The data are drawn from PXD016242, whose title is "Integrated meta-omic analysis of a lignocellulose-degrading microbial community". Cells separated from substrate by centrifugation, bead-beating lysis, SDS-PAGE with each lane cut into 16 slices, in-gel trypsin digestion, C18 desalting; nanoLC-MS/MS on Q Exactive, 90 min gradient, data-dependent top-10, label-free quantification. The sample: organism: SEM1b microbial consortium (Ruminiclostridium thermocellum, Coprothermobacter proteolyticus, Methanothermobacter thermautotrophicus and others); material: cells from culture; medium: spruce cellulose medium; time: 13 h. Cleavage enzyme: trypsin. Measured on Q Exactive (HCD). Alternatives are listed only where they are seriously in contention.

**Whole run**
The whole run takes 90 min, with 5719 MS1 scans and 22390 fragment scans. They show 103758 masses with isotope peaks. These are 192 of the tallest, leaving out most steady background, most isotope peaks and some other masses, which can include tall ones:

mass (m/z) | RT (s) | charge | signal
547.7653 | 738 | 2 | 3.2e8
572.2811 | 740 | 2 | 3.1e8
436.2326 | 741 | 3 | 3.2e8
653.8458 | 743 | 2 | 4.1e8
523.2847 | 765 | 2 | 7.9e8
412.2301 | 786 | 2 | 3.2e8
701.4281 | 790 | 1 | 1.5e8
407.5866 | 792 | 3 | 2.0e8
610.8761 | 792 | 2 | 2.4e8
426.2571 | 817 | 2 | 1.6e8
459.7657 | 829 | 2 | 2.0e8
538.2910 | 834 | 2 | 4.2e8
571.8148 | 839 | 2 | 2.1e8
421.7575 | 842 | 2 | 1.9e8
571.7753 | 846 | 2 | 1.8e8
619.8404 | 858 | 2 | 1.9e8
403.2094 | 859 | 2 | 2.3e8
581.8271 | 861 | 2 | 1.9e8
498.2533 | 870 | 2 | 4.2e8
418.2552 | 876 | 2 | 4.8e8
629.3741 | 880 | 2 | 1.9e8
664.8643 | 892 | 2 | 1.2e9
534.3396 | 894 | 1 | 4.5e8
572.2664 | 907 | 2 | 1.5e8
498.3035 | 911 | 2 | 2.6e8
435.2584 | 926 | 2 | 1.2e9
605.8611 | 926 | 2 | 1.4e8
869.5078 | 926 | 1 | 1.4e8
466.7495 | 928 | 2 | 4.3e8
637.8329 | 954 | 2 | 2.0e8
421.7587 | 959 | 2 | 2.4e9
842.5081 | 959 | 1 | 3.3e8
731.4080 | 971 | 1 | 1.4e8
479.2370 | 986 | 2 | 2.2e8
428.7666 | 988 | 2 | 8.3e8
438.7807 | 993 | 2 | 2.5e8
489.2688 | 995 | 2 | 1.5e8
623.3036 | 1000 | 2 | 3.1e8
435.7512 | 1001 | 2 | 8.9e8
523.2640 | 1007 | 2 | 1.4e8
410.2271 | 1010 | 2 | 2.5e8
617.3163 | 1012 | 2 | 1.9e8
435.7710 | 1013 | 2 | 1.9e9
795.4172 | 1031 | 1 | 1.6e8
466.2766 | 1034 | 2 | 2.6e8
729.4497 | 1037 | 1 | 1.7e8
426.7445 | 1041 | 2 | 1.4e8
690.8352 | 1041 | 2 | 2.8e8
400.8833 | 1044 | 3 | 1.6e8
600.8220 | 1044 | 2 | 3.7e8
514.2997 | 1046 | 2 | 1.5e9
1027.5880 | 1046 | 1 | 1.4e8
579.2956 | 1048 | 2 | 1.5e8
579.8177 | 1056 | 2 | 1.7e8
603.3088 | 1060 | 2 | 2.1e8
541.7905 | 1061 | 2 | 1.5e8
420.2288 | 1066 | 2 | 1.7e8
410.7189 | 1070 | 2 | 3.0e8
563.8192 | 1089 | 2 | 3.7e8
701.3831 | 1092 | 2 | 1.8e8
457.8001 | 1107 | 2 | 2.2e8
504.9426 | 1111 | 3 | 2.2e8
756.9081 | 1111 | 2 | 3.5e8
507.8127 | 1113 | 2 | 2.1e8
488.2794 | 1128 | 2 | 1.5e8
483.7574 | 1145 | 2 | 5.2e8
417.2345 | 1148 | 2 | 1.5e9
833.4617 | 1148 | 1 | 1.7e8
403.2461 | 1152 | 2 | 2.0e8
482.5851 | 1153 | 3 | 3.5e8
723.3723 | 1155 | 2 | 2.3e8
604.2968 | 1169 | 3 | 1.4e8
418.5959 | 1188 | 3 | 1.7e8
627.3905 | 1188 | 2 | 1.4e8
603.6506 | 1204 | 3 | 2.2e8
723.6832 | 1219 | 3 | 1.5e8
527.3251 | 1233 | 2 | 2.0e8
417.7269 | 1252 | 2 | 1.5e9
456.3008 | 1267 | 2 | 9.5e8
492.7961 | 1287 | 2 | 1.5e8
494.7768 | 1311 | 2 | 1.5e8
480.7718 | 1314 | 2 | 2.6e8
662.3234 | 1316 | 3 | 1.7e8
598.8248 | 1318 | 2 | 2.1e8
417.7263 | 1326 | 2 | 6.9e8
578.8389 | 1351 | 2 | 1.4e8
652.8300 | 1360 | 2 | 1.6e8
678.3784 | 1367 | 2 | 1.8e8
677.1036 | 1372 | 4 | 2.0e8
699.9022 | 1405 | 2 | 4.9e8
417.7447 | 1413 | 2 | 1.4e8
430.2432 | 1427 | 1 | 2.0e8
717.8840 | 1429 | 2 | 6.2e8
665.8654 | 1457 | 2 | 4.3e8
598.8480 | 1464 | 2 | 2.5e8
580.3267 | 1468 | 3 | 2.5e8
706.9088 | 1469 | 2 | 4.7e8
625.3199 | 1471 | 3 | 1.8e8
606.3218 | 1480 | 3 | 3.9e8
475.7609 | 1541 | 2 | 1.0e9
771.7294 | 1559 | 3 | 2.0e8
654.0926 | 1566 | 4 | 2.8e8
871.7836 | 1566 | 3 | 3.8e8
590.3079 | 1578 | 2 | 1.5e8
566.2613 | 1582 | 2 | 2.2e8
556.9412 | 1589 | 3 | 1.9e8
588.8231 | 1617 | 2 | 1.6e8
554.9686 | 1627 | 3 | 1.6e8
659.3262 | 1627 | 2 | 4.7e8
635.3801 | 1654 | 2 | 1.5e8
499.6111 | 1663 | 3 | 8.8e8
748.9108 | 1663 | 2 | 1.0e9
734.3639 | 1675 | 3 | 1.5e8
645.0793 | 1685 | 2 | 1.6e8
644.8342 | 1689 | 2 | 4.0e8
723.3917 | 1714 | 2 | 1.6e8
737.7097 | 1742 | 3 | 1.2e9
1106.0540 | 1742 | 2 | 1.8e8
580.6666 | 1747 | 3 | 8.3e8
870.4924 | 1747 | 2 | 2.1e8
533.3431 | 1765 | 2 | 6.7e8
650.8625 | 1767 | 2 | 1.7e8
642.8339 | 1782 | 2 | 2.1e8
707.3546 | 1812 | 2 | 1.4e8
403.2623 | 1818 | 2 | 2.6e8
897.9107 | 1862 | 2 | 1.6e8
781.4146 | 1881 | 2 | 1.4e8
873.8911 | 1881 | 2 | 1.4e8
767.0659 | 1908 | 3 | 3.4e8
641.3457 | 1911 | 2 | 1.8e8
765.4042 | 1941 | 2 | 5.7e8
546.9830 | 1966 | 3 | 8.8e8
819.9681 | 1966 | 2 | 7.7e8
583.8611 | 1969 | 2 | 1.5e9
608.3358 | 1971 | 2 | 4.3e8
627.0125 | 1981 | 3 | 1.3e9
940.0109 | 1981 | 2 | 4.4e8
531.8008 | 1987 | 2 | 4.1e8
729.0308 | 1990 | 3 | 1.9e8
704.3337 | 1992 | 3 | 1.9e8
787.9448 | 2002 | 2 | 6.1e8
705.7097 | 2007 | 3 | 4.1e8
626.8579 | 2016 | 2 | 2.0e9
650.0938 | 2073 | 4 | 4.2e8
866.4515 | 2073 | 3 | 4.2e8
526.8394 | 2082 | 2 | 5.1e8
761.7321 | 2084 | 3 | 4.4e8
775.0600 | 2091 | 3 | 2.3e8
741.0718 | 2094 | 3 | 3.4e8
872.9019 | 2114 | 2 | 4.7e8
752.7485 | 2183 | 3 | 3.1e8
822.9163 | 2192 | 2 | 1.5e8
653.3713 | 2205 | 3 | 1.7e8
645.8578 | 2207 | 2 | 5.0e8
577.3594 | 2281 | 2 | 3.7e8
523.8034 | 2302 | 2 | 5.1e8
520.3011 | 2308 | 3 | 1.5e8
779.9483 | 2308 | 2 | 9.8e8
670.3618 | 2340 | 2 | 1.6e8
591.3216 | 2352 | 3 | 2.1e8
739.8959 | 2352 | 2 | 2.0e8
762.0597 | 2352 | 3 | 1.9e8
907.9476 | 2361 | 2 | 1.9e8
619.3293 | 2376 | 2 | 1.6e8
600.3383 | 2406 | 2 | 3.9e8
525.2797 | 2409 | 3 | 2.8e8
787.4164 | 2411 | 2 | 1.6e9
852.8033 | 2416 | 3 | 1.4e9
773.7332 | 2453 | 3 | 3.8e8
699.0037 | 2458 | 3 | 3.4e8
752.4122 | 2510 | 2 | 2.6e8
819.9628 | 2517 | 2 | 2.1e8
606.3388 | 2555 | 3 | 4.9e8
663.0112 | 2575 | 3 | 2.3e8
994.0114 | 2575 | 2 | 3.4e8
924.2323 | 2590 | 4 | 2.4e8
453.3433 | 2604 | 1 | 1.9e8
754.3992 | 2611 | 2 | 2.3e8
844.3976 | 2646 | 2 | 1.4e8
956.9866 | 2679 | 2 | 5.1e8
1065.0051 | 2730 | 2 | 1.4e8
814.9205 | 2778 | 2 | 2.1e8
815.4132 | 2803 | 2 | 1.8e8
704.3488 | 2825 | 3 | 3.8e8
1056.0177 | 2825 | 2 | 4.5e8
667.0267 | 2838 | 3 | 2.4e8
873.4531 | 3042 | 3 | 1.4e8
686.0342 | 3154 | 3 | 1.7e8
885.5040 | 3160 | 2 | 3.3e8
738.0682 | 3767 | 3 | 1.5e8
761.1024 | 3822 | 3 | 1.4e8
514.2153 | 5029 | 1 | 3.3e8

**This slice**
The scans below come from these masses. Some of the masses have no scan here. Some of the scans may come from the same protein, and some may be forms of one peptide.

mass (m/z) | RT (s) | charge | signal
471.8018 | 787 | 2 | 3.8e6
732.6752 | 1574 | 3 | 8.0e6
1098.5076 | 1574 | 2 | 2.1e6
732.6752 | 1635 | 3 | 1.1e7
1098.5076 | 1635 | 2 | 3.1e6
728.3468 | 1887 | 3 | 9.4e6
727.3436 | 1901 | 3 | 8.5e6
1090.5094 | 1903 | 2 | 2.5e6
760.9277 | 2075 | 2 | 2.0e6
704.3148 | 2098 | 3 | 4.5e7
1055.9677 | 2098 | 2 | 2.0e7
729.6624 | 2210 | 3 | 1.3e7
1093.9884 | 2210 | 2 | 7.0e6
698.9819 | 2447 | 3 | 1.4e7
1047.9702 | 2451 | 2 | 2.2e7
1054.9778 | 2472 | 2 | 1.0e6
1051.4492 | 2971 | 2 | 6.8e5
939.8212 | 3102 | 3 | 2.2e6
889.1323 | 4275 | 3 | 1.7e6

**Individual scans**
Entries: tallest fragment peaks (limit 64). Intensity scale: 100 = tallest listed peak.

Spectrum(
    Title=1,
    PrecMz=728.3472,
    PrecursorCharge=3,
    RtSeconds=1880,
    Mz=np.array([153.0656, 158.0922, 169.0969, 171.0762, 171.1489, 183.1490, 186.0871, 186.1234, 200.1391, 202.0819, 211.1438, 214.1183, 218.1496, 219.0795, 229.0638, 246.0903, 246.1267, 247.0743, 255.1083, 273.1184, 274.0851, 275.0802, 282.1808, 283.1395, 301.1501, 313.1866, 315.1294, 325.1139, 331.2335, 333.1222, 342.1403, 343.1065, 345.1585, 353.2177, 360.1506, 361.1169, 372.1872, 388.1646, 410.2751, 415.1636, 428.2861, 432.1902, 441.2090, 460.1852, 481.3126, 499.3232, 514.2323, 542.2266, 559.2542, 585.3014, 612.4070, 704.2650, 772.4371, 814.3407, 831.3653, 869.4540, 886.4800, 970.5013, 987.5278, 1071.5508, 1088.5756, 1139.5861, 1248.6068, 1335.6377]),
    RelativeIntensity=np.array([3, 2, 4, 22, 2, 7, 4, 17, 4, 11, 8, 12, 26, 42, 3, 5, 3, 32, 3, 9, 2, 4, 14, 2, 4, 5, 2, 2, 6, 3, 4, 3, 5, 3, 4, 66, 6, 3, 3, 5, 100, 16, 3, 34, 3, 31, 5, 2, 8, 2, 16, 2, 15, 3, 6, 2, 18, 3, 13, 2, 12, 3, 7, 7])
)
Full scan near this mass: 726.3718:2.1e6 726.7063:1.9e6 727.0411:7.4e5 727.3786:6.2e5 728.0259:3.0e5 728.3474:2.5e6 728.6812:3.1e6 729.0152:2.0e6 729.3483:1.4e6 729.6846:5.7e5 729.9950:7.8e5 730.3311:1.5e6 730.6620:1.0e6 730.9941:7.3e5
Fragment matches: 428.2861: y4 | 361.1169: b3 | 219.0795: a2 | 247.0743: b2 | 499.3232: y5 | 218.1496: y2 | 886.4800: y8 | 612.4070: y6 | 772.4371: y7 | 282.1808: int. LAP | 987.5278: y9 | 1088.5756: y10 | 202.0819: int. SN | 273.1184: int. SNA | 211.1438: int. PI | 1335.6377: y12 | 1248.6068: y11 | 183.1490: int. PI-CO | 331.2335: y3 | 372.1872: int. VSNA | 345.1585: int. C[Carbamidomethyl]LA | 246.0903: int. MN | 275.0802: int. NC[Carbamidomethyl] | 200.1391: y2-H2O | 301.1501: int. VSN | 360.1506: int. SNAS | 169.0969: int. AP | 186.0871: int. NA | 343.1065: b3-H2O | 333.1222: a3 | 388.1646: int. NC[Carbamidomethyl]L | 410.2751: y4-H2O | 229.0638: b2-H2O | 353.2177: int. APIA | 255.1083: int. SNA-H2O | 970.5013: y9-NH3 | 869.4540: y8-NH3 | 1071.5508: y10-NH3 | 158.0922: int. NA-CO | 283.1395: int. VSN-H2O
Peptide call: DMNIVSNASC[Carbamidomethyl]TTNC[Carbamidomethyl]LAPIAK as its M+3 isotope (prob. 0.95)

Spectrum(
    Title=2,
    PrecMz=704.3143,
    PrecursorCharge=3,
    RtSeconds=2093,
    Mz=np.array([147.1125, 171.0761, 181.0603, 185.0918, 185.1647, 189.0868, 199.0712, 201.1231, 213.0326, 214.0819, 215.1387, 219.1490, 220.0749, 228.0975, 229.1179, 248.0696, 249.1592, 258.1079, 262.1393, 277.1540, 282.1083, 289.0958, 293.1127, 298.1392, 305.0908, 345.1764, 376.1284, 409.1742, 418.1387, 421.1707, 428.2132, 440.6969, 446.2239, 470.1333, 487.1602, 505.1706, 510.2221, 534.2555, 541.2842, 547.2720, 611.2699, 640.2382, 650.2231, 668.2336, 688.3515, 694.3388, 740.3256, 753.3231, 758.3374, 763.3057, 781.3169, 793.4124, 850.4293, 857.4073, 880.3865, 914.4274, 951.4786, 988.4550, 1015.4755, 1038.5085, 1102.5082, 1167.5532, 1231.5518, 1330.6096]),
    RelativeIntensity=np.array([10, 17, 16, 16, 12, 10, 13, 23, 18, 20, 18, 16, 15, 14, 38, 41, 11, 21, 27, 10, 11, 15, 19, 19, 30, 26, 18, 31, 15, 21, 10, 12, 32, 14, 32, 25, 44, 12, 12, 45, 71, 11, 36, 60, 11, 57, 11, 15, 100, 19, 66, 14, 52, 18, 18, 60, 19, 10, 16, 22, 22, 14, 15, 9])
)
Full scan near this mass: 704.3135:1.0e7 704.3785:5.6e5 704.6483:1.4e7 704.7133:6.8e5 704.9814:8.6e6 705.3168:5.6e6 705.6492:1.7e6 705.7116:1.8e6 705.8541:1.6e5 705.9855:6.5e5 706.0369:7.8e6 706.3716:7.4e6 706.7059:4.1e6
Fragment matches: 758.3374: y6 | 611.2699: y5 | 781.3169: b7 | 668.2336: b6 | 914.4274: y8 | 694.3388: y6-CH4SO | 850.4293: y8-CH4SO | 547.2720: y5-CH4SO | 510.2221: y4 | 248.0696: b2 | 229.1179: int. VE | 650.2231: b6-H2O | 446.2239: y4-CH4SO | 487.1602: b5-H2O | 409.1742: y3 | 305.0908: b3 | 262.1393: y2 | 345.1764: y3-CH4SO | 505.1706: b5 | 201.1231: int. VE-CO | 1102.5082: y10 | 1038.5085: y10-CH4SO | 258.1079: int. GAE | 421.1707: int. GAEY | 293.1127: int. EY | 763.3057: b7-H2O | 951.4786: y9-CH4SO | 376.1284: b4 | 880.3865: b8 | 857.4073: y7 | 171.0761: int. ST-H2O | 1015.4755: y9 | 289.0958: int. C[Carbamidomethyl]GA | 418.1387: int. C[Carbamidomethyl]GAE | 220.0749: a2 | 753.3231: a7 | 1231.5518: y11 | 793.4124: y7-CH4SO | 1167.5532: y11-CH4SO | 740.3256: y6-H2O | 640.2382: a6 | 249.1592: int. YI-CO | 147.1125: y1 | 277.1540: int. YI | 189.0868: int. ST | 1330.6096: y12
Peptide call: SC[Carbamidomethyl]GAEYIVESTGVFTTM[Oxidation]DK (prob. 0.99)

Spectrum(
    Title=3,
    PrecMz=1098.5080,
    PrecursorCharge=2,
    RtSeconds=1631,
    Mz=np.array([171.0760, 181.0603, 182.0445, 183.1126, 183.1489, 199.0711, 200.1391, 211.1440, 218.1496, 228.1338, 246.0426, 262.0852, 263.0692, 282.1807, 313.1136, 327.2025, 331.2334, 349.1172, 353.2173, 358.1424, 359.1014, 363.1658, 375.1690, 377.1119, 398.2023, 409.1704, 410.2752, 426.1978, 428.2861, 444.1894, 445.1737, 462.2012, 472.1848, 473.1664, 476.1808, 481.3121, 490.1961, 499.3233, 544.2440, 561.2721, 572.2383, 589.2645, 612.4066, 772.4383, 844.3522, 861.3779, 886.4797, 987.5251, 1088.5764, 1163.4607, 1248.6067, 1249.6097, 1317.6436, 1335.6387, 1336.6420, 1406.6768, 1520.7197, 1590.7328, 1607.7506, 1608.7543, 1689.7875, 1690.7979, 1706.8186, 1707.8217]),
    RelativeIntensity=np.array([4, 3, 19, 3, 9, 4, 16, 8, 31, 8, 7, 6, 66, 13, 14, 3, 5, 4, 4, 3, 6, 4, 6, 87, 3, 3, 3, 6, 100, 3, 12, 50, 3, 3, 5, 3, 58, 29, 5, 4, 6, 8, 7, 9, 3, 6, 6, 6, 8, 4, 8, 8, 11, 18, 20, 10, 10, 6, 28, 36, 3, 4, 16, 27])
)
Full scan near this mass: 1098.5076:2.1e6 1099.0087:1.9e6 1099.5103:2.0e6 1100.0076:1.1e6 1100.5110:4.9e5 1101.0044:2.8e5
Fragment matches: 428.2861: y4 | 377.1119: b3 | 263.0692: b2 | 490.1961: b4 | 462.2012: a4 | 1608.7543: y15 isotope | 218.1496: y2 | 499.3233: y5 | 1607.7506: y15 | 1707.8217: y16 isotope | 1336.6420: y12 isotope | 1335.6387: y12 | 200.1391: y2-H2O | 1706.8186: y16 | 313.1136: b3-CH4SO | 282.1807: int. LAP | 1406.6768: y13 | 1520.7197: y14 | 183.1489: int. PI-CO | 772.4383: y7 | 589.2645: b5 | 211.1440: int. PI | 1249.6097: y11 isotope | 1248.6067: y11 | 228.1338: int. NI | 1088.5764: y10 | 612.4066: y6 | 572.2383: b5-NH3 | 262.0852: int. M[Oxidation]N | 359.1014: b3-H2O | 987.5251: y9 | 375.1690: int. M[Oxidation]NI | 861.3779: b8 | 1590.7328: y15-NH3 | 886.4797: y8 | 426.1978: b4-CH4SO | 331.2334: y3 | 1690.7979: y16-NH3 isotope | 561.2721: a5 | 199.0711: b2-CH4SO | 349.1172: a3 | 353.2173: int. APIA | 327.2025: int. NIV | 1689.7875: y16-NH3 | 844.3522: b8-NH3 | 410.2752: y4-H2O | 472.1848: b4-H2O | 473.1664: b4-NH3
Peptide call: DM[Oxidation]NIVSNASC[Carbamidomethyl]TTNC[Carbamidomethyl]LAPIAK (prob. 0.99)

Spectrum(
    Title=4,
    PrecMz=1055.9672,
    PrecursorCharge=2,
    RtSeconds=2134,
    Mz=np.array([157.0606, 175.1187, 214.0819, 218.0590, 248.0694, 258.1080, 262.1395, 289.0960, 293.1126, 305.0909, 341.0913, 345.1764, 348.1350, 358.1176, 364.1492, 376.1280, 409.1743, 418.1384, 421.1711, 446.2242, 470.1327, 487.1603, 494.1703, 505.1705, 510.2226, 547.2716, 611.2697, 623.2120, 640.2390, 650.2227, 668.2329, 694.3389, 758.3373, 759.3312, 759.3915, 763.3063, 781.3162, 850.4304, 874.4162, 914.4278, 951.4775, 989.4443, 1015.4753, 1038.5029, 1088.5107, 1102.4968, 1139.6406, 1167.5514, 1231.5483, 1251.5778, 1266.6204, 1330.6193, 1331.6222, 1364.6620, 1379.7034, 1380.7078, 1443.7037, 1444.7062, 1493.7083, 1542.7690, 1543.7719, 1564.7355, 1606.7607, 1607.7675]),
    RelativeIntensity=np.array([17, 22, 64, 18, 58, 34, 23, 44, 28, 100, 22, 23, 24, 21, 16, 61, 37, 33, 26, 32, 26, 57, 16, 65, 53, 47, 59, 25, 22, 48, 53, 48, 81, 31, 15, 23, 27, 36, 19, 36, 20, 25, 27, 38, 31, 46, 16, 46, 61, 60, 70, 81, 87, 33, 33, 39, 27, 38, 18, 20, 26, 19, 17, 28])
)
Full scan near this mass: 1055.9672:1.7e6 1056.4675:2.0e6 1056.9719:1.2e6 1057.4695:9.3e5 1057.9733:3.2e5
Same neutral mass as scan 2, at another charge. The peaks in common include that scan's y4, y5, y6, y8, y9, y10, y11 and y12.
Fragment matches: 305.0909: b3 | 1331.6222: y12 isotope | 1330.6193: y12 | 758.3373: y6 | 1266.6204: y12-CH4SO | 505.1705: b5 | 376.1280: b4 | 1231.5483: y11 | 611.2697: y5 | 248.0694: b2 | 487.1603: b5-H2O | 668.2329: b6 | 510.2226: y4 | 694.3389: y6-CH4SO | 650.2227: b6-H2O | 547.2716: y5-CH4SO | 1167.5514: y11-CH4SO | 1102.4968: y10 | 289.0960: int. C[Carbamidomethyl]GA | 1380.7078: y13-CH4SO isotope | 1444.7062: y13 isotope | 1038.5029: y10-CH4SO | 409.1743: y3 | 850.4304: y8-CH4SO | 914.4278: y8 | 258.1080: int. GAE | 1379.7034: y13-CH4SO | 418.1384: int. C[Carbamidomethyl]GAE | 446.2242: y4-CH4SO | 293.1126: int. EY | 1607.7675: y14 isotope | 1443.7037: y13 | 1015.4753: y9 | 781.3162: b7 | 1543.7719: y14-CH4SO isotope | 421.1711: int. GAEY | 348.1350: a4 | 262.1395: y2 | 763.3063: b7-H2O | 345.1764: y3-CH4SO | 640.2390: a6 | 358.1176: b4-H2O | 951.4775: y9-CH4SO | 1542.7690: y14-CH4SO | 218.0590: int. C[Carbamidomethyl]G | 1606.7607: y14 | 364.1492: int. AEY
Peptide call: SC[Carbamidomethyl]GAEYIVESTGVFTTM[Oxidation]DK (prob. 0.99)

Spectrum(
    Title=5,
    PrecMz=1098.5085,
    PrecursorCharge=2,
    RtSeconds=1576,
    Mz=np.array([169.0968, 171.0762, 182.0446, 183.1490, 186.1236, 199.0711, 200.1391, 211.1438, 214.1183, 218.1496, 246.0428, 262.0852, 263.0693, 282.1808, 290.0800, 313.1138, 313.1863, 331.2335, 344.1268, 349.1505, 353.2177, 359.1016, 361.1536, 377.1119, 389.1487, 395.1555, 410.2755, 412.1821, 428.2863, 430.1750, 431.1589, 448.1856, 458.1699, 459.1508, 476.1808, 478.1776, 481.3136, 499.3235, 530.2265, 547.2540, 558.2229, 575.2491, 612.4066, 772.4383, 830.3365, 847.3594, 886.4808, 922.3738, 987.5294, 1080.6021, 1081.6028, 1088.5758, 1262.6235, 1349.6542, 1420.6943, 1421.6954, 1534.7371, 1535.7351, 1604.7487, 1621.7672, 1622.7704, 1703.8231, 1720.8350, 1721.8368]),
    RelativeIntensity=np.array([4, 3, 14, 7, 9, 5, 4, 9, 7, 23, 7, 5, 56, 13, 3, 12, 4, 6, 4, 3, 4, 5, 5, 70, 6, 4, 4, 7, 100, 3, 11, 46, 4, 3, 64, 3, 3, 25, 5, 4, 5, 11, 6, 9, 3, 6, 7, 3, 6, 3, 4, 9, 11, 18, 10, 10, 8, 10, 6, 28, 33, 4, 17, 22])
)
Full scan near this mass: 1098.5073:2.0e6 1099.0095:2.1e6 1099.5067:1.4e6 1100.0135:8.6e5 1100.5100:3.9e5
Fragment matches: 428.2863: y4 | 377.1119: b3 | 476.1808: b4 | 263.0693: b2 | 448.1856: a4 | 499.3235: y5 | 218.1496: y2 | 1721.8368: y16 isotope | 1720.8350: y16 | 282.1808: int. LAP | 313.1138: b3-CH4SO | 186.1236: int. NV-CO | 1088.5758: y10 | 211.1438: int. PI | 772.4383: y7 | 886.4808: y8 | 412.1821: b4-CH4SO | 214.1183: int. NV | 183.1490: int. PI-CO | 331.2335: y3 | 987.5294: y9 | 612.4066: y6 | 359.1016: b3-H2O | 361.1536: int. M[Oxidation]NV | 262.0852: int. M[Oxidation]N | 199.0711: b2-CH4SO | 169.0968: int. AP | 458.1699: b4-H2O | 410.2755: y4-H2O | 200.1391: y2-H2O | 353.2177: int. APIA | 459.1508: b4-NH3
Peptide call: DM[Oxidation]NVISNASC[Carbamidomethyl]TTNC[Carbamidomethyl]LAPIAK (prob. 0.75)

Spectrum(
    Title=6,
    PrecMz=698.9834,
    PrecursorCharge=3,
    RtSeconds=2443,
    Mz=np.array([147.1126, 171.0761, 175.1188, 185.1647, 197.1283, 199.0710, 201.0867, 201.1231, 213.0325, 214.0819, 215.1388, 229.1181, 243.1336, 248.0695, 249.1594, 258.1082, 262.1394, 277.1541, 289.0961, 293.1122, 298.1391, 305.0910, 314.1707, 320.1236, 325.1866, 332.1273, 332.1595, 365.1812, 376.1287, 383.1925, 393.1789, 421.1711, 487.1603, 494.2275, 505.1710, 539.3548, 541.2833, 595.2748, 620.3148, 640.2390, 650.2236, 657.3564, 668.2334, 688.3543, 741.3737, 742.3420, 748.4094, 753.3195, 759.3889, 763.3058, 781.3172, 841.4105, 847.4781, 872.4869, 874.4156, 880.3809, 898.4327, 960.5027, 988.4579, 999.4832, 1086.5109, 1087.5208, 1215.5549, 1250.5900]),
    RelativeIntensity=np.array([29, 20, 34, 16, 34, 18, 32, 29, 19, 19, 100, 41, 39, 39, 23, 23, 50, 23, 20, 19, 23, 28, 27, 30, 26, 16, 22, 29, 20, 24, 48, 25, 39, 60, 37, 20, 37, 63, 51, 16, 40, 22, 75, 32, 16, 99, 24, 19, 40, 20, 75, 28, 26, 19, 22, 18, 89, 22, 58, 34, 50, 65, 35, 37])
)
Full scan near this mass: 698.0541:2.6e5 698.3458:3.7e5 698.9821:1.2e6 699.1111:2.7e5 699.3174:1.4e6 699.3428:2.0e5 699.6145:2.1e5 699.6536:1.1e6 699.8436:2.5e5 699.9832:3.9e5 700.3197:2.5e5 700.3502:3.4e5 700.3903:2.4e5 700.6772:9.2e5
Relative to scan 4, this peptide measures about 15.99 Da lighter. The peaks in common include scan 4's b2, b3, b4, b5, b6, b7 and y2. Moved by the same mass: that scan's y3 to 393.1789, y4 to 494.2275, y5 to 595.2748, y6 to 742.3420, y8 to 898.4327.
Fragment matches: 742.3420: y6 | 898.4327: y8 | 781.3172: b7 | 668.2334: b6 | 595.2748: y5 | 494.2275: y4 | 262.1394: y2 | 1086.5109: y10 | 393.1789: y3 | 229.1181: int. VE | 650.2236: b6-H2O | 248.0695: b2 | 487.1603: b5-H2O | 505.1710: b5 | 1215.5549: y11 | 999.4832: y9 | 201.0867: int. AE | 147.1126: y1 | 201.1231: int. VE-CO | 305.0910: b3 | 841.4105: y7 | 421.1711: int. GAEY | 249.1594: int. YI-CO | 298.1391: y5++ | 277.1541: int. YI | 258.1082: int. GAE | 763.3058: b7-H2O | 289.0961: int. C[Carbamidomethyl]GA | 376.1287: b4 | 753.3195: a7 | 293.1122: int. EY | 880.3809: b8 | 640.2390: a6
Peptide call: SC[Carbamidomethyl]GAEYIVESTGVFTTMDK (prob. 0.99)
Probably co-isolated: ELASMAEIYVNDAFGTAHR/3 at m/z 699.00, with 175.1188: y1 | 243.1336: b2 | 314.1707: b3 | 541.2833: y5 | 688.3543: y6 | 759.3889: y7 | 874.4156: y8 | 988.4579: y9 | 1087.5208: y10 | 1250.5900: y11

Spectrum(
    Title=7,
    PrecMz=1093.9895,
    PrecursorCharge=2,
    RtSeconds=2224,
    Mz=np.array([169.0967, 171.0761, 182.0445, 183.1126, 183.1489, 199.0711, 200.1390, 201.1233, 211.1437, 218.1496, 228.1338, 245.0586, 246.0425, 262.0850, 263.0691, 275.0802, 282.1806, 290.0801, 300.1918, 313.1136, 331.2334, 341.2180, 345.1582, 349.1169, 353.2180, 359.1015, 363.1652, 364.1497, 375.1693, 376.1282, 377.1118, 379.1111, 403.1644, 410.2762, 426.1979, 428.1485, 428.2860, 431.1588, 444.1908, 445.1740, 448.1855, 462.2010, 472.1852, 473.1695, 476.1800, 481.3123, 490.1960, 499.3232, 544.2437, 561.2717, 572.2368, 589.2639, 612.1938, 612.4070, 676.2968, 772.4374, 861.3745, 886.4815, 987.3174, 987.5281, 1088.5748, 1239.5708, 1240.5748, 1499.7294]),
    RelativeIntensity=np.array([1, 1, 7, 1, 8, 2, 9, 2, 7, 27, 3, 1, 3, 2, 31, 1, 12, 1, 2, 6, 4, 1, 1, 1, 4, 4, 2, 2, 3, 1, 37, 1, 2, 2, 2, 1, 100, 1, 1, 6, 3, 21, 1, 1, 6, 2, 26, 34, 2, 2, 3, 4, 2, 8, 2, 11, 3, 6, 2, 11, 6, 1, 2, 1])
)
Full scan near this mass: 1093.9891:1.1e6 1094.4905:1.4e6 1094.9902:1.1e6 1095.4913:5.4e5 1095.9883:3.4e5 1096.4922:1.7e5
Compared with scan 3, the neutral mass is about 9.04 Da lighter. The peaks in common include that scan's y3, y4, y5, y6, y7, y8, y9 and y10. Moved by the same mass: scan 3's y11 to 1239.5708.
Fragment matches: 428.2860: y4 | 377.1118: b3 | 499.3232: y5 | 263.0691: b2 | 218.1496: y2 | 490.1960: b4 | 462.2010: a4 | 282.1806: int. LAP | 772.4374: y7 | 987.5281: y9 | 200.1390: y2-H2O | 183.1489: int. PI-CO | 612.4070: y6 | 211.1437: int. PI | 1088.5748: y10 | 313.1136: b3-CH4SO | 886.4815: y8 | 589.2639: b5 | 331.2334: y3 | 353.2180: int. APIA | 359.1015: b3-H2O | 228.1338: int. NI | 572.2368: b5-NH3 | 375.1693: int. M[Oxidation]NI | 861.3745: b8 | 410.2762: y4-H2O | 262.0850: int. M[Oxidation]N | 426.1979: b4-CH4SO | 199.0711: b2-CH4SO | 561.2717: a5 | 300.1918: int. IVS | 676.2968: b6 | 1240.5748: y11 isotope | 201.1233: y2-NH3 | 345.1582: int. C[Carbamidomethyl]LA | 169.0967: int. AP | 472.1852: b4-H2O | 376.1282: int. TNC[Carbamidomethyl] | 473.1695: b4-NH3 | 349.1169: a3 | 1239.5708: y11 | 245.0586: b2-H2O | 275.0802: int. NC[Carbamidomethyl]
Peptide call: DM[Oxidation]NIVSNASC[Trioxidation]TTNC[Carbamidomethyl]LAPIAK (prob. 0.90)

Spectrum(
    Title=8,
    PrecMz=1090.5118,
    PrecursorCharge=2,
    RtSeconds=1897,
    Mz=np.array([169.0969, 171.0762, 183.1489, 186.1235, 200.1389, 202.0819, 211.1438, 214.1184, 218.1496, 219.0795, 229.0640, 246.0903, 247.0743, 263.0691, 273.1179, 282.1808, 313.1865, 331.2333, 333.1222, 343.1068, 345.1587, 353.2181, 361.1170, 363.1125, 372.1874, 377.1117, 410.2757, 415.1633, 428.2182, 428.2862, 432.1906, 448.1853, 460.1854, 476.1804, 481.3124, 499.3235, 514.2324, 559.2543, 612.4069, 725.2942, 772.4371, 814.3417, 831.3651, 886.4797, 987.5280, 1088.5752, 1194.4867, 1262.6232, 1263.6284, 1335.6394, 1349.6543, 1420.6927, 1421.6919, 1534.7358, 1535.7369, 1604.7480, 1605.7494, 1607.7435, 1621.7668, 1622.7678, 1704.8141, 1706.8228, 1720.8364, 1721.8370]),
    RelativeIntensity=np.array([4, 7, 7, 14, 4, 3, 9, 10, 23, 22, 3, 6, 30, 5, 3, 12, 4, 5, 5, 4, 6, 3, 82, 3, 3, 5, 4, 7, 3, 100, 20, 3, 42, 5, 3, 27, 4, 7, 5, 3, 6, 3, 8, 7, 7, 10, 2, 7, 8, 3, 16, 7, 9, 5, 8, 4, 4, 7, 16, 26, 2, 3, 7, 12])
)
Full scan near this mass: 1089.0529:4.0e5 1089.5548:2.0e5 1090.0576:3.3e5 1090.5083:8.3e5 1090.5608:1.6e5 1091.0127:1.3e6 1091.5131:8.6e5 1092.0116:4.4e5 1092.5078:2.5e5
Relative to scan 3, this peptide measures about 15.99 Da lighter. The peaks in common include scan 3's y6, y7, y8, y9, y10, y12, y15 and y16. Moved by the same mass: that scan's b2 to 247.0743, b3 to 361.1170.
Fragment matches: 428.2862: y4 | 361.1170: b3 | 247.0743: b2 | 499.3235: y5 | 218.1496: y2 | 219.0795: a2 | 282.1808: int. LAP | 1088.5752: y10 | 211.1438: int. PI | 987.5280: y9 | 183.1489: int. PI-CO | 886.4797: y8 | 1607.7435: y15 | 246.0903: int. MN | 772.4371: y7 | 345.1587: int. C[Carbamidomethyl]LA | 331.2333: y3 | 333.1222: a3 | 612.4069: y6 | 200.1389: y2-H2O | 169.0969: int. AP | 410.2757: y4-H2O | 343.1068: b3-H2O | 353.2181: int. APIA | 273.1179: int. SNA | 229.0640: b2-H2O | 1335.6394: y12 | 372.1874: int. VSNA | 1706.8228: y16 | 202.0819: int. SN
Peptide call: DMNIVSNASC[Carbamidomethyl]TTNC[Carbamidomethyl]LAPIAK (prob. 0.99)

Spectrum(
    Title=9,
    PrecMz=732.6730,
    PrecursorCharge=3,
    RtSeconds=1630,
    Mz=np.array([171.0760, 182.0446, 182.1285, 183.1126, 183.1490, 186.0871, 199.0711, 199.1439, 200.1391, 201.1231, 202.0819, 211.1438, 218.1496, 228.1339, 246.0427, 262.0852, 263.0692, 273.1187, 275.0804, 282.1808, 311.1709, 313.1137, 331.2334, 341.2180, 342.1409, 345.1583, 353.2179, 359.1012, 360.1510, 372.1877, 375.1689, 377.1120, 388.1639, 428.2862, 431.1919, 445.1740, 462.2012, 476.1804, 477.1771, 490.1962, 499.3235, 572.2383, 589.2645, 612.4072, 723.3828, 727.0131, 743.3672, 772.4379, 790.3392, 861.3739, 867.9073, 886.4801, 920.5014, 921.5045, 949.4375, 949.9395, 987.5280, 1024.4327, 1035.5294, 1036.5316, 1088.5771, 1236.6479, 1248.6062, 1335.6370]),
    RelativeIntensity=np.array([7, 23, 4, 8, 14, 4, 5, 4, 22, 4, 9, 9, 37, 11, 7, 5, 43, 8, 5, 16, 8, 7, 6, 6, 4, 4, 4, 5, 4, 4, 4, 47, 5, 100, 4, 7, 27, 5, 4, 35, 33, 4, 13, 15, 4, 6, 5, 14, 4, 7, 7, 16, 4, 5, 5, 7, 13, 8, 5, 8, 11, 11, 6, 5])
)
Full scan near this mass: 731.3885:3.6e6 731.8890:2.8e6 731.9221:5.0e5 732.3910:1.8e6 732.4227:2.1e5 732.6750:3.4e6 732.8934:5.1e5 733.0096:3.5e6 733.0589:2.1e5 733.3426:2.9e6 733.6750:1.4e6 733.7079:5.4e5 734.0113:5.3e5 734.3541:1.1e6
The same neutral mass as scan 3, at another charge and at about the same time. The peaks in common include scan 3's y5, y6, y7, y8, y9, y10, y11 and y12.
Fragment matches: 428.2862: y4 | 377.1120: b3 | 263.0692: b2 | 218.1496: y2 | 490.1962: b4 | 499.3235: y5 | 462.2012: a4 | 200.1391: y2-H2O | 886.4801: y8 | 282.1808: int. LAP | 612.4072: y6 | 772.4379: y7 | 183.1490: int. PI-CO | 987.5280: y9 | 589.2645: b5 | 1088.5771: y10 | 228.1339: int. NI | 211.1438: int. PI | 202.0819: int. SN | 273.1187: int. SNA | 313.1137: b3-CH4SO | 861.3739: b8 | 1248.6062: y11 | 331.2334: y3 | 275.0804: int. NC[Carbamidomethyl] | 199.0711: b2-CH4SO | 388.1639: int. NC[Carbamidomethyl]L | 1335.6370: y12 | 359.1012: b3-H2O | 262.0852: int. M[Oxidation]N | 186.0871: int. NA | 353.2179: int. APIA | 375.1689: int. M[Oxidation]NI | 372.1877: int. VSNA | 790.3392: b7 | 201.1231: y2-NH3 | 477.1771: int. C[Carbamidomethyl]TTN | 572.2383: b5-NH3 | 345.1583: int. C[Carbamidomethyl]LA | 360.1510: int. SNAS
Peptide call: DM[Oxidation]NIVSNASC[Carbamidomethyl]TTNC[Carbamidomethyl]LAPIAK (prob. 0.99)

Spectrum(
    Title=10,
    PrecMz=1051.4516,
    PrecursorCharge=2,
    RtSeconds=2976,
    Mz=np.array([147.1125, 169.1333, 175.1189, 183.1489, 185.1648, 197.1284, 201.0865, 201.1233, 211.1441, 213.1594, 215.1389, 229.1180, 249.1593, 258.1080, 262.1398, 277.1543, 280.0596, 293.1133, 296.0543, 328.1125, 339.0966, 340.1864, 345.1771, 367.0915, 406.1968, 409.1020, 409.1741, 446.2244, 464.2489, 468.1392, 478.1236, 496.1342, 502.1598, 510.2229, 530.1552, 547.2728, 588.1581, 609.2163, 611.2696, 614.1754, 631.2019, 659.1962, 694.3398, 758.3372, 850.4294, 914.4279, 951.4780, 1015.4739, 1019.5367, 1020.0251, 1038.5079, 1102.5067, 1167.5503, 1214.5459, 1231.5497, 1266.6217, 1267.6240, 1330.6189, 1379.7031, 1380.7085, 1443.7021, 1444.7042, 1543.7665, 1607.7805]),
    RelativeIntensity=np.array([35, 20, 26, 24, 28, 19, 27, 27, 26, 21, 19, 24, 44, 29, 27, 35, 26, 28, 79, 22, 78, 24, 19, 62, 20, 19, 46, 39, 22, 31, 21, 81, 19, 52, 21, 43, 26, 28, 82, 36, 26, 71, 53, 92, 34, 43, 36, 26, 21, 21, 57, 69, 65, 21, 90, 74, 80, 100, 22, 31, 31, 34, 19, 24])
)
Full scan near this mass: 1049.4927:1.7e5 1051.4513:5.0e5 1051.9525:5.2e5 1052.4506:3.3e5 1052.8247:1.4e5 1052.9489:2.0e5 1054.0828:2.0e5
Relative to scan 4, the neutral mass is about 9.03 Da lighter. Recurring here: that scan's y5, y6, y8, y9, y10, y11, y12 and y13. Shifted by that mass: scan 4's b3 to 296.0543, b4 to 367.0915, b5 to 496.1342, b6 to 659.1962.
Fragment matches: 1330.6189: y12 | 758.3372: y6 | 1231.5497: y11 | 611.2696: y5 | 496.1342: b5 | 1267.6240: y12-CH4SO isotope | 296.0543: b3 | 339.0966: a4 | 1266.6217: y12-CH4SO | 659.1962: b6 | 1102.5067: y10 | 1167.5503: y11-CH4SO | 367.0915: b4 | 1038.5079: y10-CH4SO | 694.3398: y6-CH4SO | 510.2229: y4 | 409.1741: y3 | 249.1593: int. YI-CO | 547.2728: y5-CH4SO | 914.4279: y8 | 446.2244: y4-CH4SO | 951.4780: y9-CH4SO | 147.1125: y1 | 277.1543: int. YI | 1444.7042: y13 isotope | 850.4294: y8-CH4SO | 1380.7085: y13-CH4SO isotope | 1443.7021: y13 | 468.1392: a5 | 258.1080: int. GAE | 185.1648: int. IV-CO | 293.1133: int. EY | 201.0865: int. AE | 262.1398: y2 | 201.1233: int. VE-CO | 280.0596: int. C[Trioxidation]GA | 1015.4739: y9 | 631.2019: a6 | 229.1180: int. VE | 1379.7031: y13-CH4SO | 213.1594: int. IV | 478.1236: b5-H2O | 406.1968: int. EYI | 409.1020: int. C[Trioxidation]GAE | 345.1771: y3-CH4SO
Peptide call: SC[Trioxidation]GAEYIVESTGVFTTM[Oxidation]DK (prob. 0.85)

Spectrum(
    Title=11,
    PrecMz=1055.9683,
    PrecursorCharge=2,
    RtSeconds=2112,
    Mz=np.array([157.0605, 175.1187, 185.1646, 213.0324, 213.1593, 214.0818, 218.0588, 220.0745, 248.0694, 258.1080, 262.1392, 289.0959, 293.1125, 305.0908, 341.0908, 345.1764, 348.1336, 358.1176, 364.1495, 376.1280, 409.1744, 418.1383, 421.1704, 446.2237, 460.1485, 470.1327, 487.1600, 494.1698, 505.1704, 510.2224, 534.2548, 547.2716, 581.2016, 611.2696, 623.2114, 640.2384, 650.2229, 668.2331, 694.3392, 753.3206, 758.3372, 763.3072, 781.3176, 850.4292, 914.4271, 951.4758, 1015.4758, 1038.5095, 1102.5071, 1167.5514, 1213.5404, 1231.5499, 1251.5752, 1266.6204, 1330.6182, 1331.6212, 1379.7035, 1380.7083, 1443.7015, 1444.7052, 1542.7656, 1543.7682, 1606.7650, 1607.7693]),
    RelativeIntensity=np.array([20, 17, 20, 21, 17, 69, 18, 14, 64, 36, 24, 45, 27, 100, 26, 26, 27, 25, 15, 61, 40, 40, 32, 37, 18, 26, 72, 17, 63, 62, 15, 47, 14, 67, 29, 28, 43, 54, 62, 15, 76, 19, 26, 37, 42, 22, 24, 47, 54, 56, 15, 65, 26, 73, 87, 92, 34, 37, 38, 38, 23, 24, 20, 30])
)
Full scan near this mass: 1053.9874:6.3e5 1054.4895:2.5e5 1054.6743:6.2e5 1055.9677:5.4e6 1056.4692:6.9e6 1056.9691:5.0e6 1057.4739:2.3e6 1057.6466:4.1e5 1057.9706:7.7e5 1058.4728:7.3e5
The same neutral mass as scan 2, in a different charge state and at about the same time. Recurring here: that scan's y4, y5, y6, y8, y9, y10, y11 and y12.
Fragment matches: 305.0908: b3 | 1331.6212: y12 isotope | 1330.6182: y12 | 758.3372: y6 | 1266.6204: y12-CH4SO | 487.1600: b5-H2O | 611.2696: y5 | 1231.5499: y11 | 248.0694: b2 | 505.1704: b5 | 510.2224: y4 | 694.3392: y6-CH4SO | 376.1280: b4 | 1167.5514: y11-CH4SO | 668.2331: b6 | 1102.5071: y10 | 547.2716: y5-CH4SO | 1038.5095: y10-CH4SO | 289.0959: int. C[Carbamidomethyl]GA | 650.2229: b6-H2O | 914.4271: y8 | 418.1383: int. C[Carbamidomethyl]GAE | 409.1744: y3 | 1444.7052: y13 isotope | 1443.7015: y13 | 850.4292: y8-CH4SO | 1380.7083: y13-CH4SO isotope | 446.2237: y4-CH4SO | 258.1080: int. GAE | 1379.7035: y13-CH4SO | 421.1704: int. GAEY | 1607.7693: y14 isotope | 640.2384: a6 | 348.1336: a4 | 293.1125: int. EY | 781.3176: b7 | 345.1764: y3-CH4SO | 358.1176: b4-H2O | 1543.7682: y14-CH4SO isotope | 1015.4758: y9 | 262.1392: y2 | 1542.7656: y14-CH4SO | 951.4758: y9-CH4SO | 1606.7650: y14 | 185.1646: int. IV-CO | 763.3072: b7-H2O | 218.0588: int. C[Carbamidomethyl]G | 213.1593: int. IV | 364.1495: int. AEY | 1213.5404: y11-H2O | 753.3206: a7 | 220.0745: a2
Peptide call: SC[Carbamidomethyl]GAEYIVESTGVFTTM[Oxidation]DK (prob. 0.99)

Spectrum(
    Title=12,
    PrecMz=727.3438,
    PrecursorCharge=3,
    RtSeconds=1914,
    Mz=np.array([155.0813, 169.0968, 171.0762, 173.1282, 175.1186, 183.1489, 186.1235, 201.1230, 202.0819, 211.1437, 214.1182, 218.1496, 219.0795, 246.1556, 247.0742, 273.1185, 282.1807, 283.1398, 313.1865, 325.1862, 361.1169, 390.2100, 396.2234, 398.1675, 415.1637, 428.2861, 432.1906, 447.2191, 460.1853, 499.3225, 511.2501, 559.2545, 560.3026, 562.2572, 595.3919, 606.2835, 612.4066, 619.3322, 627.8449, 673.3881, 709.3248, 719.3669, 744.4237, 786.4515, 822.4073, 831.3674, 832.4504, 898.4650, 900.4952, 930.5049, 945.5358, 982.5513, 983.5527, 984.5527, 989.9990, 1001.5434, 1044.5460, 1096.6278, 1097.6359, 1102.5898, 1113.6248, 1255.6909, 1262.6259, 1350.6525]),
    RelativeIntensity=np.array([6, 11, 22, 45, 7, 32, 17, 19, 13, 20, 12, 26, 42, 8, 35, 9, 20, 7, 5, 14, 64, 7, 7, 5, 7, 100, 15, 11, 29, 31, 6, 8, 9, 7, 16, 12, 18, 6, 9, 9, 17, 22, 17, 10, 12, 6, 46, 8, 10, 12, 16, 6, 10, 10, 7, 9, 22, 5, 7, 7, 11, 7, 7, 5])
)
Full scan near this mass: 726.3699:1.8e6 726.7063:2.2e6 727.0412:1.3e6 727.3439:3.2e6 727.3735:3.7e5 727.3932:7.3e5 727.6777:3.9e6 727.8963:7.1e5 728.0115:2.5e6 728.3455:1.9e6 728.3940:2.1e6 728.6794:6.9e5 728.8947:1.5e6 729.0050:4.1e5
Same neutral mass as scan 8, in a different charge state and at about the same time. The peaks in common include scan 8's b2, b3, y2, y4, y5 and y6.
Fragment matches: 428.2861: y4 | 361.1169: b3 | 219.0795: a2 | 247.0742: b2 | 499.3225: y5 | 218.1496: y2 | 282.1807: int. LAP | 201.1230: y2-NH3 | 612.4066: y6 | 273.1185: int. SNA
Peptide call: DMNIVSNASC[Carbamidomethyl]TTNC[Carbamidomethyl]LAPIAK (prob. 0.90)

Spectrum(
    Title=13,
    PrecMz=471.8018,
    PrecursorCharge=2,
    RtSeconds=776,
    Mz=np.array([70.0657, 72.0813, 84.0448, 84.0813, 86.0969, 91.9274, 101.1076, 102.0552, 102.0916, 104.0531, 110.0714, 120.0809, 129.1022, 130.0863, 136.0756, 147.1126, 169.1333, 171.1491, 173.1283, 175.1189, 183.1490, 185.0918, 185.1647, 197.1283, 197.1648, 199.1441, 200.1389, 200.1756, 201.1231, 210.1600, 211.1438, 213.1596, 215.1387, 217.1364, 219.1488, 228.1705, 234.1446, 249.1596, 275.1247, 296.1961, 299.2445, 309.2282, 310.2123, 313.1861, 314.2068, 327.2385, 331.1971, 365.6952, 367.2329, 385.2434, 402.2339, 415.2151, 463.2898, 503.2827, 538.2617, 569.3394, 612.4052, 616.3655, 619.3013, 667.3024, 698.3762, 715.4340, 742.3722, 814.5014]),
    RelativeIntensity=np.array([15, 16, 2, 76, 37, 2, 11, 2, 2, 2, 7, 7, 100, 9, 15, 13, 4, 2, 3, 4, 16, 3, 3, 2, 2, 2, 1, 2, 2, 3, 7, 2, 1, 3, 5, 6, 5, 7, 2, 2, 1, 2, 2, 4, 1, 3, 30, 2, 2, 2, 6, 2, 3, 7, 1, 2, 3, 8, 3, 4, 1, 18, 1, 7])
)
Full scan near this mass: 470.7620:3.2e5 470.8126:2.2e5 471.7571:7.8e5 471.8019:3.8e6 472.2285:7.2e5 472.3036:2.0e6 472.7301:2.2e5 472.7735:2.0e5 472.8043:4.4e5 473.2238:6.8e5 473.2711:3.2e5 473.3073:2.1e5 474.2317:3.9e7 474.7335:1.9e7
Fragment matches: 129.1022: y1-H2O | 84.0813: imm K-NH3 | 86.0969: imm L/I | 331.1971: y3 | 715.4340: y7 | 72.0813: imm V | 70.0657: imm P | 147.1126: y1 | 101.1076: a1 | 130.0863: y1-NH3 | 616.3655: y6 | 814.5014: y8 | 503.2827: y5 | 211.1438: b2-NH3 | 402.2339: y4 | 228.1705: b2 | 234.1446: y2 | 313.1861: y3-H2O | 463.2898: precursor-NH3++ | 327.2385: b3 | 185.0918: int. PS | 185.1647: int. VI-CO | 210.1600: b2-H2O | 612.4052: b6 | 200.1756: a2 | 197.1283: int. IT-H2O | 213.1596: int. VI | 385.2434: int. VITA | 199.1441: int. VV | 309.2282: b3-H2O | 171.1491: int. VV-CO | 296.1961: int. VIT-H2O | 310.2123: b3-NH3 | 314.2068: int. VIT | 299.2445: a3 | 215.1387: int. IT
Peptide call: KVVITAPSK (prob. 0.99)

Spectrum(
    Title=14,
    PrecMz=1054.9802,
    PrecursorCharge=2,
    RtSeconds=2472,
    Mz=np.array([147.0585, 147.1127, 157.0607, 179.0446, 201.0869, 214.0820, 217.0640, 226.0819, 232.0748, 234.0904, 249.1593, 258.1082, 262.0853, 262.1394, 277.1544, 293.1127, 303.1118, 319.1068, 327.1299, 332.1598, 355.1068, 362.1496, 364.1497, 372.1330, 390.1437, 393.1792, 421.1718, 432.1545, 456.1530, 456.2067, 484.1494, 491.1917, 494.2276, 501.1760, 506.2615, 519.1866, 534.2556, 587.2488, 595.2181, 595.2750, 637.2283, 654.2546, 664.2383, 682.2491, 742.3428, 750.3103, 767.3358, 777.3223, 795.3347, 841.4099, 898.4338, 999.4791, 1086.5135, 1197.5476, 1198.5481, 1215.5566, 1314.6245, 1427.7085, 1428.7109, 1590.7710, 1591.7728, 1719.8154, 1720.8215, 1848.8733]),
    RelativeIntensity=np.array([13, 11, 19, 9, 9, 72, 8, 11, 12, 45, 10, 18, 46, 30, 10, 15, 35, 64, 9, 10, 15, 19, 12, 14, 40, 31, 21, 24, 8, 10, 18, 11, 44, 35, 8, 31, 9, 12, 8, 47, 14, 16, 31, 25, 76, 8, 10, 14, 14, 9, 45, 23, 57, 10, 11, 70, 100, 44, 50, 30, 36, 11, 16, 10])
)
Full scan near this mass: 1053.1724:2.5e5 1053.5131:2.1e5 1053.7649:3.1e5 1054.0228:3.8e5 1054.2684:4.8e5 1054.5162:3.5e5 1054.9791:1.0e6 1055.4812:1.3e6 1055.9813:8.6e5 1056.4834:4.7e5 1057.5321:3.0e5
Against scan 6, the neutral mass is about 14.02 Da heavier. Recurring here: scan 6's y4, y5, y6, y7, y8, y9, y10 and y11. Shifted by that mass: scan 6's b2 to 262.0853, b3 to 319.1068, b4 to 390.1437, b5 to 519.1866, b6 to 682.2491.
Fragment matches: 1314.6245: y12 | 742.3428: y6 | 1215.5566: y11 | 319.1068: b3 | 1086.5135: y10 | 1428.7109: y13 isotope | 595.2750: y5 | 262.0853: b2 | 898.4338: y8 | 234.0904: a2 | 494.2276: y4 | 1427.7085: y13 | 390.1437: b4 | 1591.7728: y14 isotope | 501.1760: b5-H2O | 303.1118: int. C[Propionamide]GA | 664.2383: b6-H2O | 519.1866: b5 | 393.1792: y3 | 1590.7710: y14 | 262.1394: y2 | 682.2491: b6 | 432.1545: int. C[Propionamide]GAE | 999.4791: y9 | 421.1718: int. GAEY | 362.1496: a4 | 258.1082: int. GAE | 654.2546: a6 | 1720.8215: y15 isotope | 293.1127: int. EY | 795.3347: b7 | 777.3223: b7-H2O | 372.1330: b4-H2O | 232.0748: int. C[Propionamide]G | 364.1497: int. AEY | 1198.5481: y11-H2O isotope | 1719.8154: y15 | 147.1127: y1 | 491.1917: a5 | 249.1593: int. YI-CO | 767.3358: a7 | 277.1544: int. YI | 1197.5476: y11-H2O | 841.4099: y7 | 201.0869: int. AE
Peptide call: SC[Propionamide]GAEYIVESTGVFTTMDK (prob. 0.75)

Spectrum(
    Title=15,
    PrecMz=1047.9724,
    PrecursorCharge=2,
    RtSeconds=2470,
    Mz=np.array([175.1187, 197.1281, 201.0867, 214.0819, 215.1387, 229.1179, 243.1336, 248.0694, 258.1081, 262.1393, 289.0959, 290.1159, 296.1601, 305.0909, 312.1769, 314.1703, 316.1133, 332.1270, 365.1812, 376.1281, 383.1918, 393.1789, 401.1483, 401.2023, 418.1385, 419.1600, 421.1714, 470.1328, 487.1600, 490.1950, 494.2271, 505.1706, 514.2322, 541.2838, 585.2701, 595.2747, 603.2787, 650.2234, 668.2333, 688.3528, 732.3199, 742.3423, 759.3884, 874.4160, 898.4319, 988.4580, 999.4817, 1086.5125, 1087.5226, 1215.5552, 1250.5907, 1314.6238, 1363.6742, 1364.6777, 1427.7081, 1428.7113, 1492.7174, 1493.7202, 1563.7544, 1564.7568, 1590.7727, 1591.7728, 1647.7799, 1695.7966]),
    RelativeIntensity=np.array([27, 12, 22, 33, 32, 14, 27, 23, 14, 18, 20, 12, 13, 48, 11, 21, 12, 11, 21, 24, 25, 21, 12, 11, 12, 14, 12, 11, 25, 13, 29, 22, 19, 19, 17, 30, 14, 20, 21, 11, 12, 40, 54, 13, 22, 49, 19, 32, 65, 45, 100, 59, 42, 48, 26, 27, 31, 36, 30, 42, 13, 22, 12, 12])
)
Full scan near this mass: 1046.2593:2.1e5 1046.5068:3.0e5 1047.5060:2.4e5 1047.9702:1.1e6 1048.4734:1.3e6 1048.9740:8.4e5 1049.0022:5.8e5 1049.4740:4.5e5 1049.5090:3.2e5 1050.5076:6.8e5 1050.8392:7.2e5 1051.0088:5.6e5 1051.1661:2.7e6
The same neutral mass as scan 6, at another charge and at about the same time. Recurring here: that scan's y3, y4, y5, y6, y8, y9, y10 and y11.
Fragment matches: 1314.6238: y12 | 305.0909: b3 | 1215.5552: y11 | 742.3423: y6 | 1086.5125: y10 | 595.2747: y5 | 494.2271: y4 | 1428.7113: y13 isotope | 1427.7081: y13 | 487.1600: b5-H2O | 376.1281: b4 | 248.0694: b2 | 505.1706: b5 | 1591.7728: y14 isotope | 898.4319: y8 | 393.1789: y3 | 668.2333: b6 | 650.2234: b6-H2O | 289.0959: int. C[Carbamidomethyl]GA | 999.4817: y9 | 262.1393: y2 | 258.1081: int. GAE | 1590.7727: y14 | 418.1385: int. C[Carbamidomethyl]GAE | 421.1714: int. GAEY
Peptide call: SC[Carbamidomethyl]GAEYIVESTGVFTTMDK (prob. 0.99)
Probably co-isolated: ELASMAEIYVNDAFGTAHR/2 at m/z 1048.00, with 175.1187: y1 | 243.1336: b2 | 312.1769: y2 | 314.1703: b3 | 401.2023: b4 | 541.2838: y5 | 603.2787: b6 | 688.3528: y6 | 732.3199: b7 | 759.3884: y7 | 874.4160: y8 | 988.4580: y9 | 1087.5226: y10 | 1250.5907: y11 | 1363.6742: y12 | 1492.7174: y13 | 1563.7544: y14

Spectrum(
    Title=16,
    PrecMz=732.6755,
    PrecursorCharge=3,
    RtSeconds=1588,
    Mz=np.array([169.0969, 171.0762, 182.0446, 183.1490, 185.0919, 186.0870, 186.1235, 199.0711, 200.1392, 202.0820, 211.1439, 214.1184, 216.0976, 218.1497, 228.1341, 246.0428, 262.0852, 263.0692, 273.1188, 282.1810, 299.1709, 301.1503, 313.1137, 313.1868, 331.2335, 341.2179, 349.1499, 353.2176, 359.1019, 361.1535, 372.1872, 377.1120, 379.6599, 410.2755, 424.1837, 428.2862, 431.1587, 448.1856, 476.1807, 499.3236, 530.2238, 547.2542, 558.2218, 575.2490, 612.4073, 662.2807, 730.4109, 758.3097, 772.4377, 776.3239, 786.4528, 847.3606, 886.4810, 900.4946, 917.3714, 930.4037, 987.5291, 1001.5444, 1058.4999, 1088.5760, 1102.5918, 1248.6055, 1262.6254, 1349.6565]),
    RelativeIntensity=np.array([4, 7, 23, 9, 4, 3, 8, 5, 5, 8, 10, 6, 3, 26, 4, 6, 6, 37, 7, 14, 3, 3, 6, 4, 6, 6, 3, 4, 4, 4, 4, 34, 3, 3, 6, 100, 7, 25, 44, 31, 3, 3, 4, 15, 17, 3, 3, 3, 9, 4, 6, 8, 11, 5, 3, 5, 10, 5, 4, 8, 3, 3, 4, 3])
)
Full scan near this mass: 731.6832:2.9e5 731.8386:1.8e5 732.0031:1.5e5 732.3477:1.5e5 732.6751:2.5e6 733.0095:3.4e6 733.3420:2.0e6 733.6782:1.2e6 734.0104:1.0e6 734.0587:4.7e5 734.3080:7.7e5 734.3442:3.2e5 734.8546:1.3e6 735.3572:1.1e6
Same neutral mass as scan 3, at another charge. Recurring here: that scan's y4, y5, y6, y7, y8, y9, y10 and y11.
Fragment matches: 428.2862: y4 | 263.0692: b2 | 377.1120: b3 | 499.3236: y5 | 218.1497: y2 | 612.4073: y6 | 282.1810: int. LAP | 886.4810: y8 | 987.5291: y9 | 211.1439: int. PI | 772.4377: y7 | 183.1490: int. PI-CO | 202.0820: int. SN | 1088.5760: y10 | 273.1188: int. SNA | 313.1137: b3-CH4SO | 331.2335: y3 | 262.0852: int. M[Oxidation]N | 199.0711: b2-CH4SO | 200.1392: y2-H2O | 930.4037: b9-H2O | 169.0969: int. AP | 359.1019: b3-H2O | 353.2176: int. APIA | 228.1341: int. NI | 372.1872: int. VSNA | 186.0870: int. NA | 410.2755: y4-H2O | 301.1503: int. VSN | 216.0976: int. TN | 1248.6055: y11
Peptide call: DM[Oxidation]NIVSNASC[Carbamidomethyl]TTNC[Carbamidomethyl]LAPIAK (prob. 0.95)

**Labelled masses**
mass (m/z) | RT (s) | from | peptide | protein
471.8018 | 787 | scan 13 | KVVITAPSK | gapA
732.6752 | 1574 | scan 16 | DM[Oxidation]NIVSNASC[Carbamidomethyl]TTNC[Carbamidomethyl]LAPIAK | gapA
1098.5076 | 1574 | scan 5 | DM[Oxidation]NVISNASC[Carbamidomethyl]TTNC[Carbamidomethyl]LAPIAK (uncertain) | -
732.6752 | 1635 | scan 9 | DM[Oxidation]NIVSNASC[Carbamidomethyl]TTNC[Carbamidomethyl]LAPIAK | gapA
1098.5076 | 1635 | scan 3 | DM[Oxidation]NIVSNASC[Carbamidomethyl]TTNC[Carbamidomethyl]LAPIAK | gapA
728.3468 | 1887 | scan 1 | DMNIVSNASC[Carbamidomethyl]TTNC[Carbamidomethyl]LAPIAK as its M+3 isotope | gapA
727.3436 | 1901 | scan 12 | DMNIVSNASC[Carbamidomethyl]TTNC[Carbamidomethyl]LAPIAK | gapA
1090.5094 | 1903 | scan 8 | DMNIVSNASC[Carbamidomethyl]TTNC[Carbamidomethyl]LAPIAK | gapA
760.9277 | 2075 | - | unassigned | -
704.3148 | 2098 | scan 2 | SC[Carbamidomethyl]GAEYIVESTGVFTTM[Oxidation]DK | gapA
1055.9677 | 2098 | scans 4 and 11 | SC[Carbamidomethyl]GAEYIVESTGVFTTM[Oxidation]DK | gapA
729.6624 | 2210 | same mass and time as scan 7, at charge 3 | DM[Oxidation]NIVSNASC[Trioxidation]TTNC[Carbamidomethyl]LAPIAK | gapA
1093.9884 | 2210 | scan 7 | DM[Oxidation]NIVSNASC[Trioxidation]TTNC[Carbamidomethyl]LAPIAK | gapA
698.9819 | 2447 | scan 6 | SC[Carbamidomethyl]GAEYIVESTGVFTTMDK | gapA
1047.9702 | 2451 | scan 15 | SC[Carbamidomethyl]GAEYIVESTGVFTTMDK | gapA
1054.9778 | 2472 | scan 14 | SC[Propionamide]GAEYIVESTGVFTTMDK (uncertain) | gapA, if the peptide is right
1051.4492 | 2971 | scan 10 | SC[Trioxidation]GAEYIVESTGVFTTM[Oxidation]DK | gapA
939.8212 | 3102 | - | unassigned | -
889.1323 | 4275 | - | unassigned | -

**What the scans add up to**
- Scans 1, 2, 3, 4, 6, 7, 8, 9, 10, 11, 12, 13, 15 and 16: 3 peptides of Glyceraldehyde-3-phosphate dehydrogenase (gapA, L7VQV2, Thermoclostridium stercorarium). These scans cover residues 88-106, 117-125 and 142-161 of its 336 residues. Scan 14 may belong here too.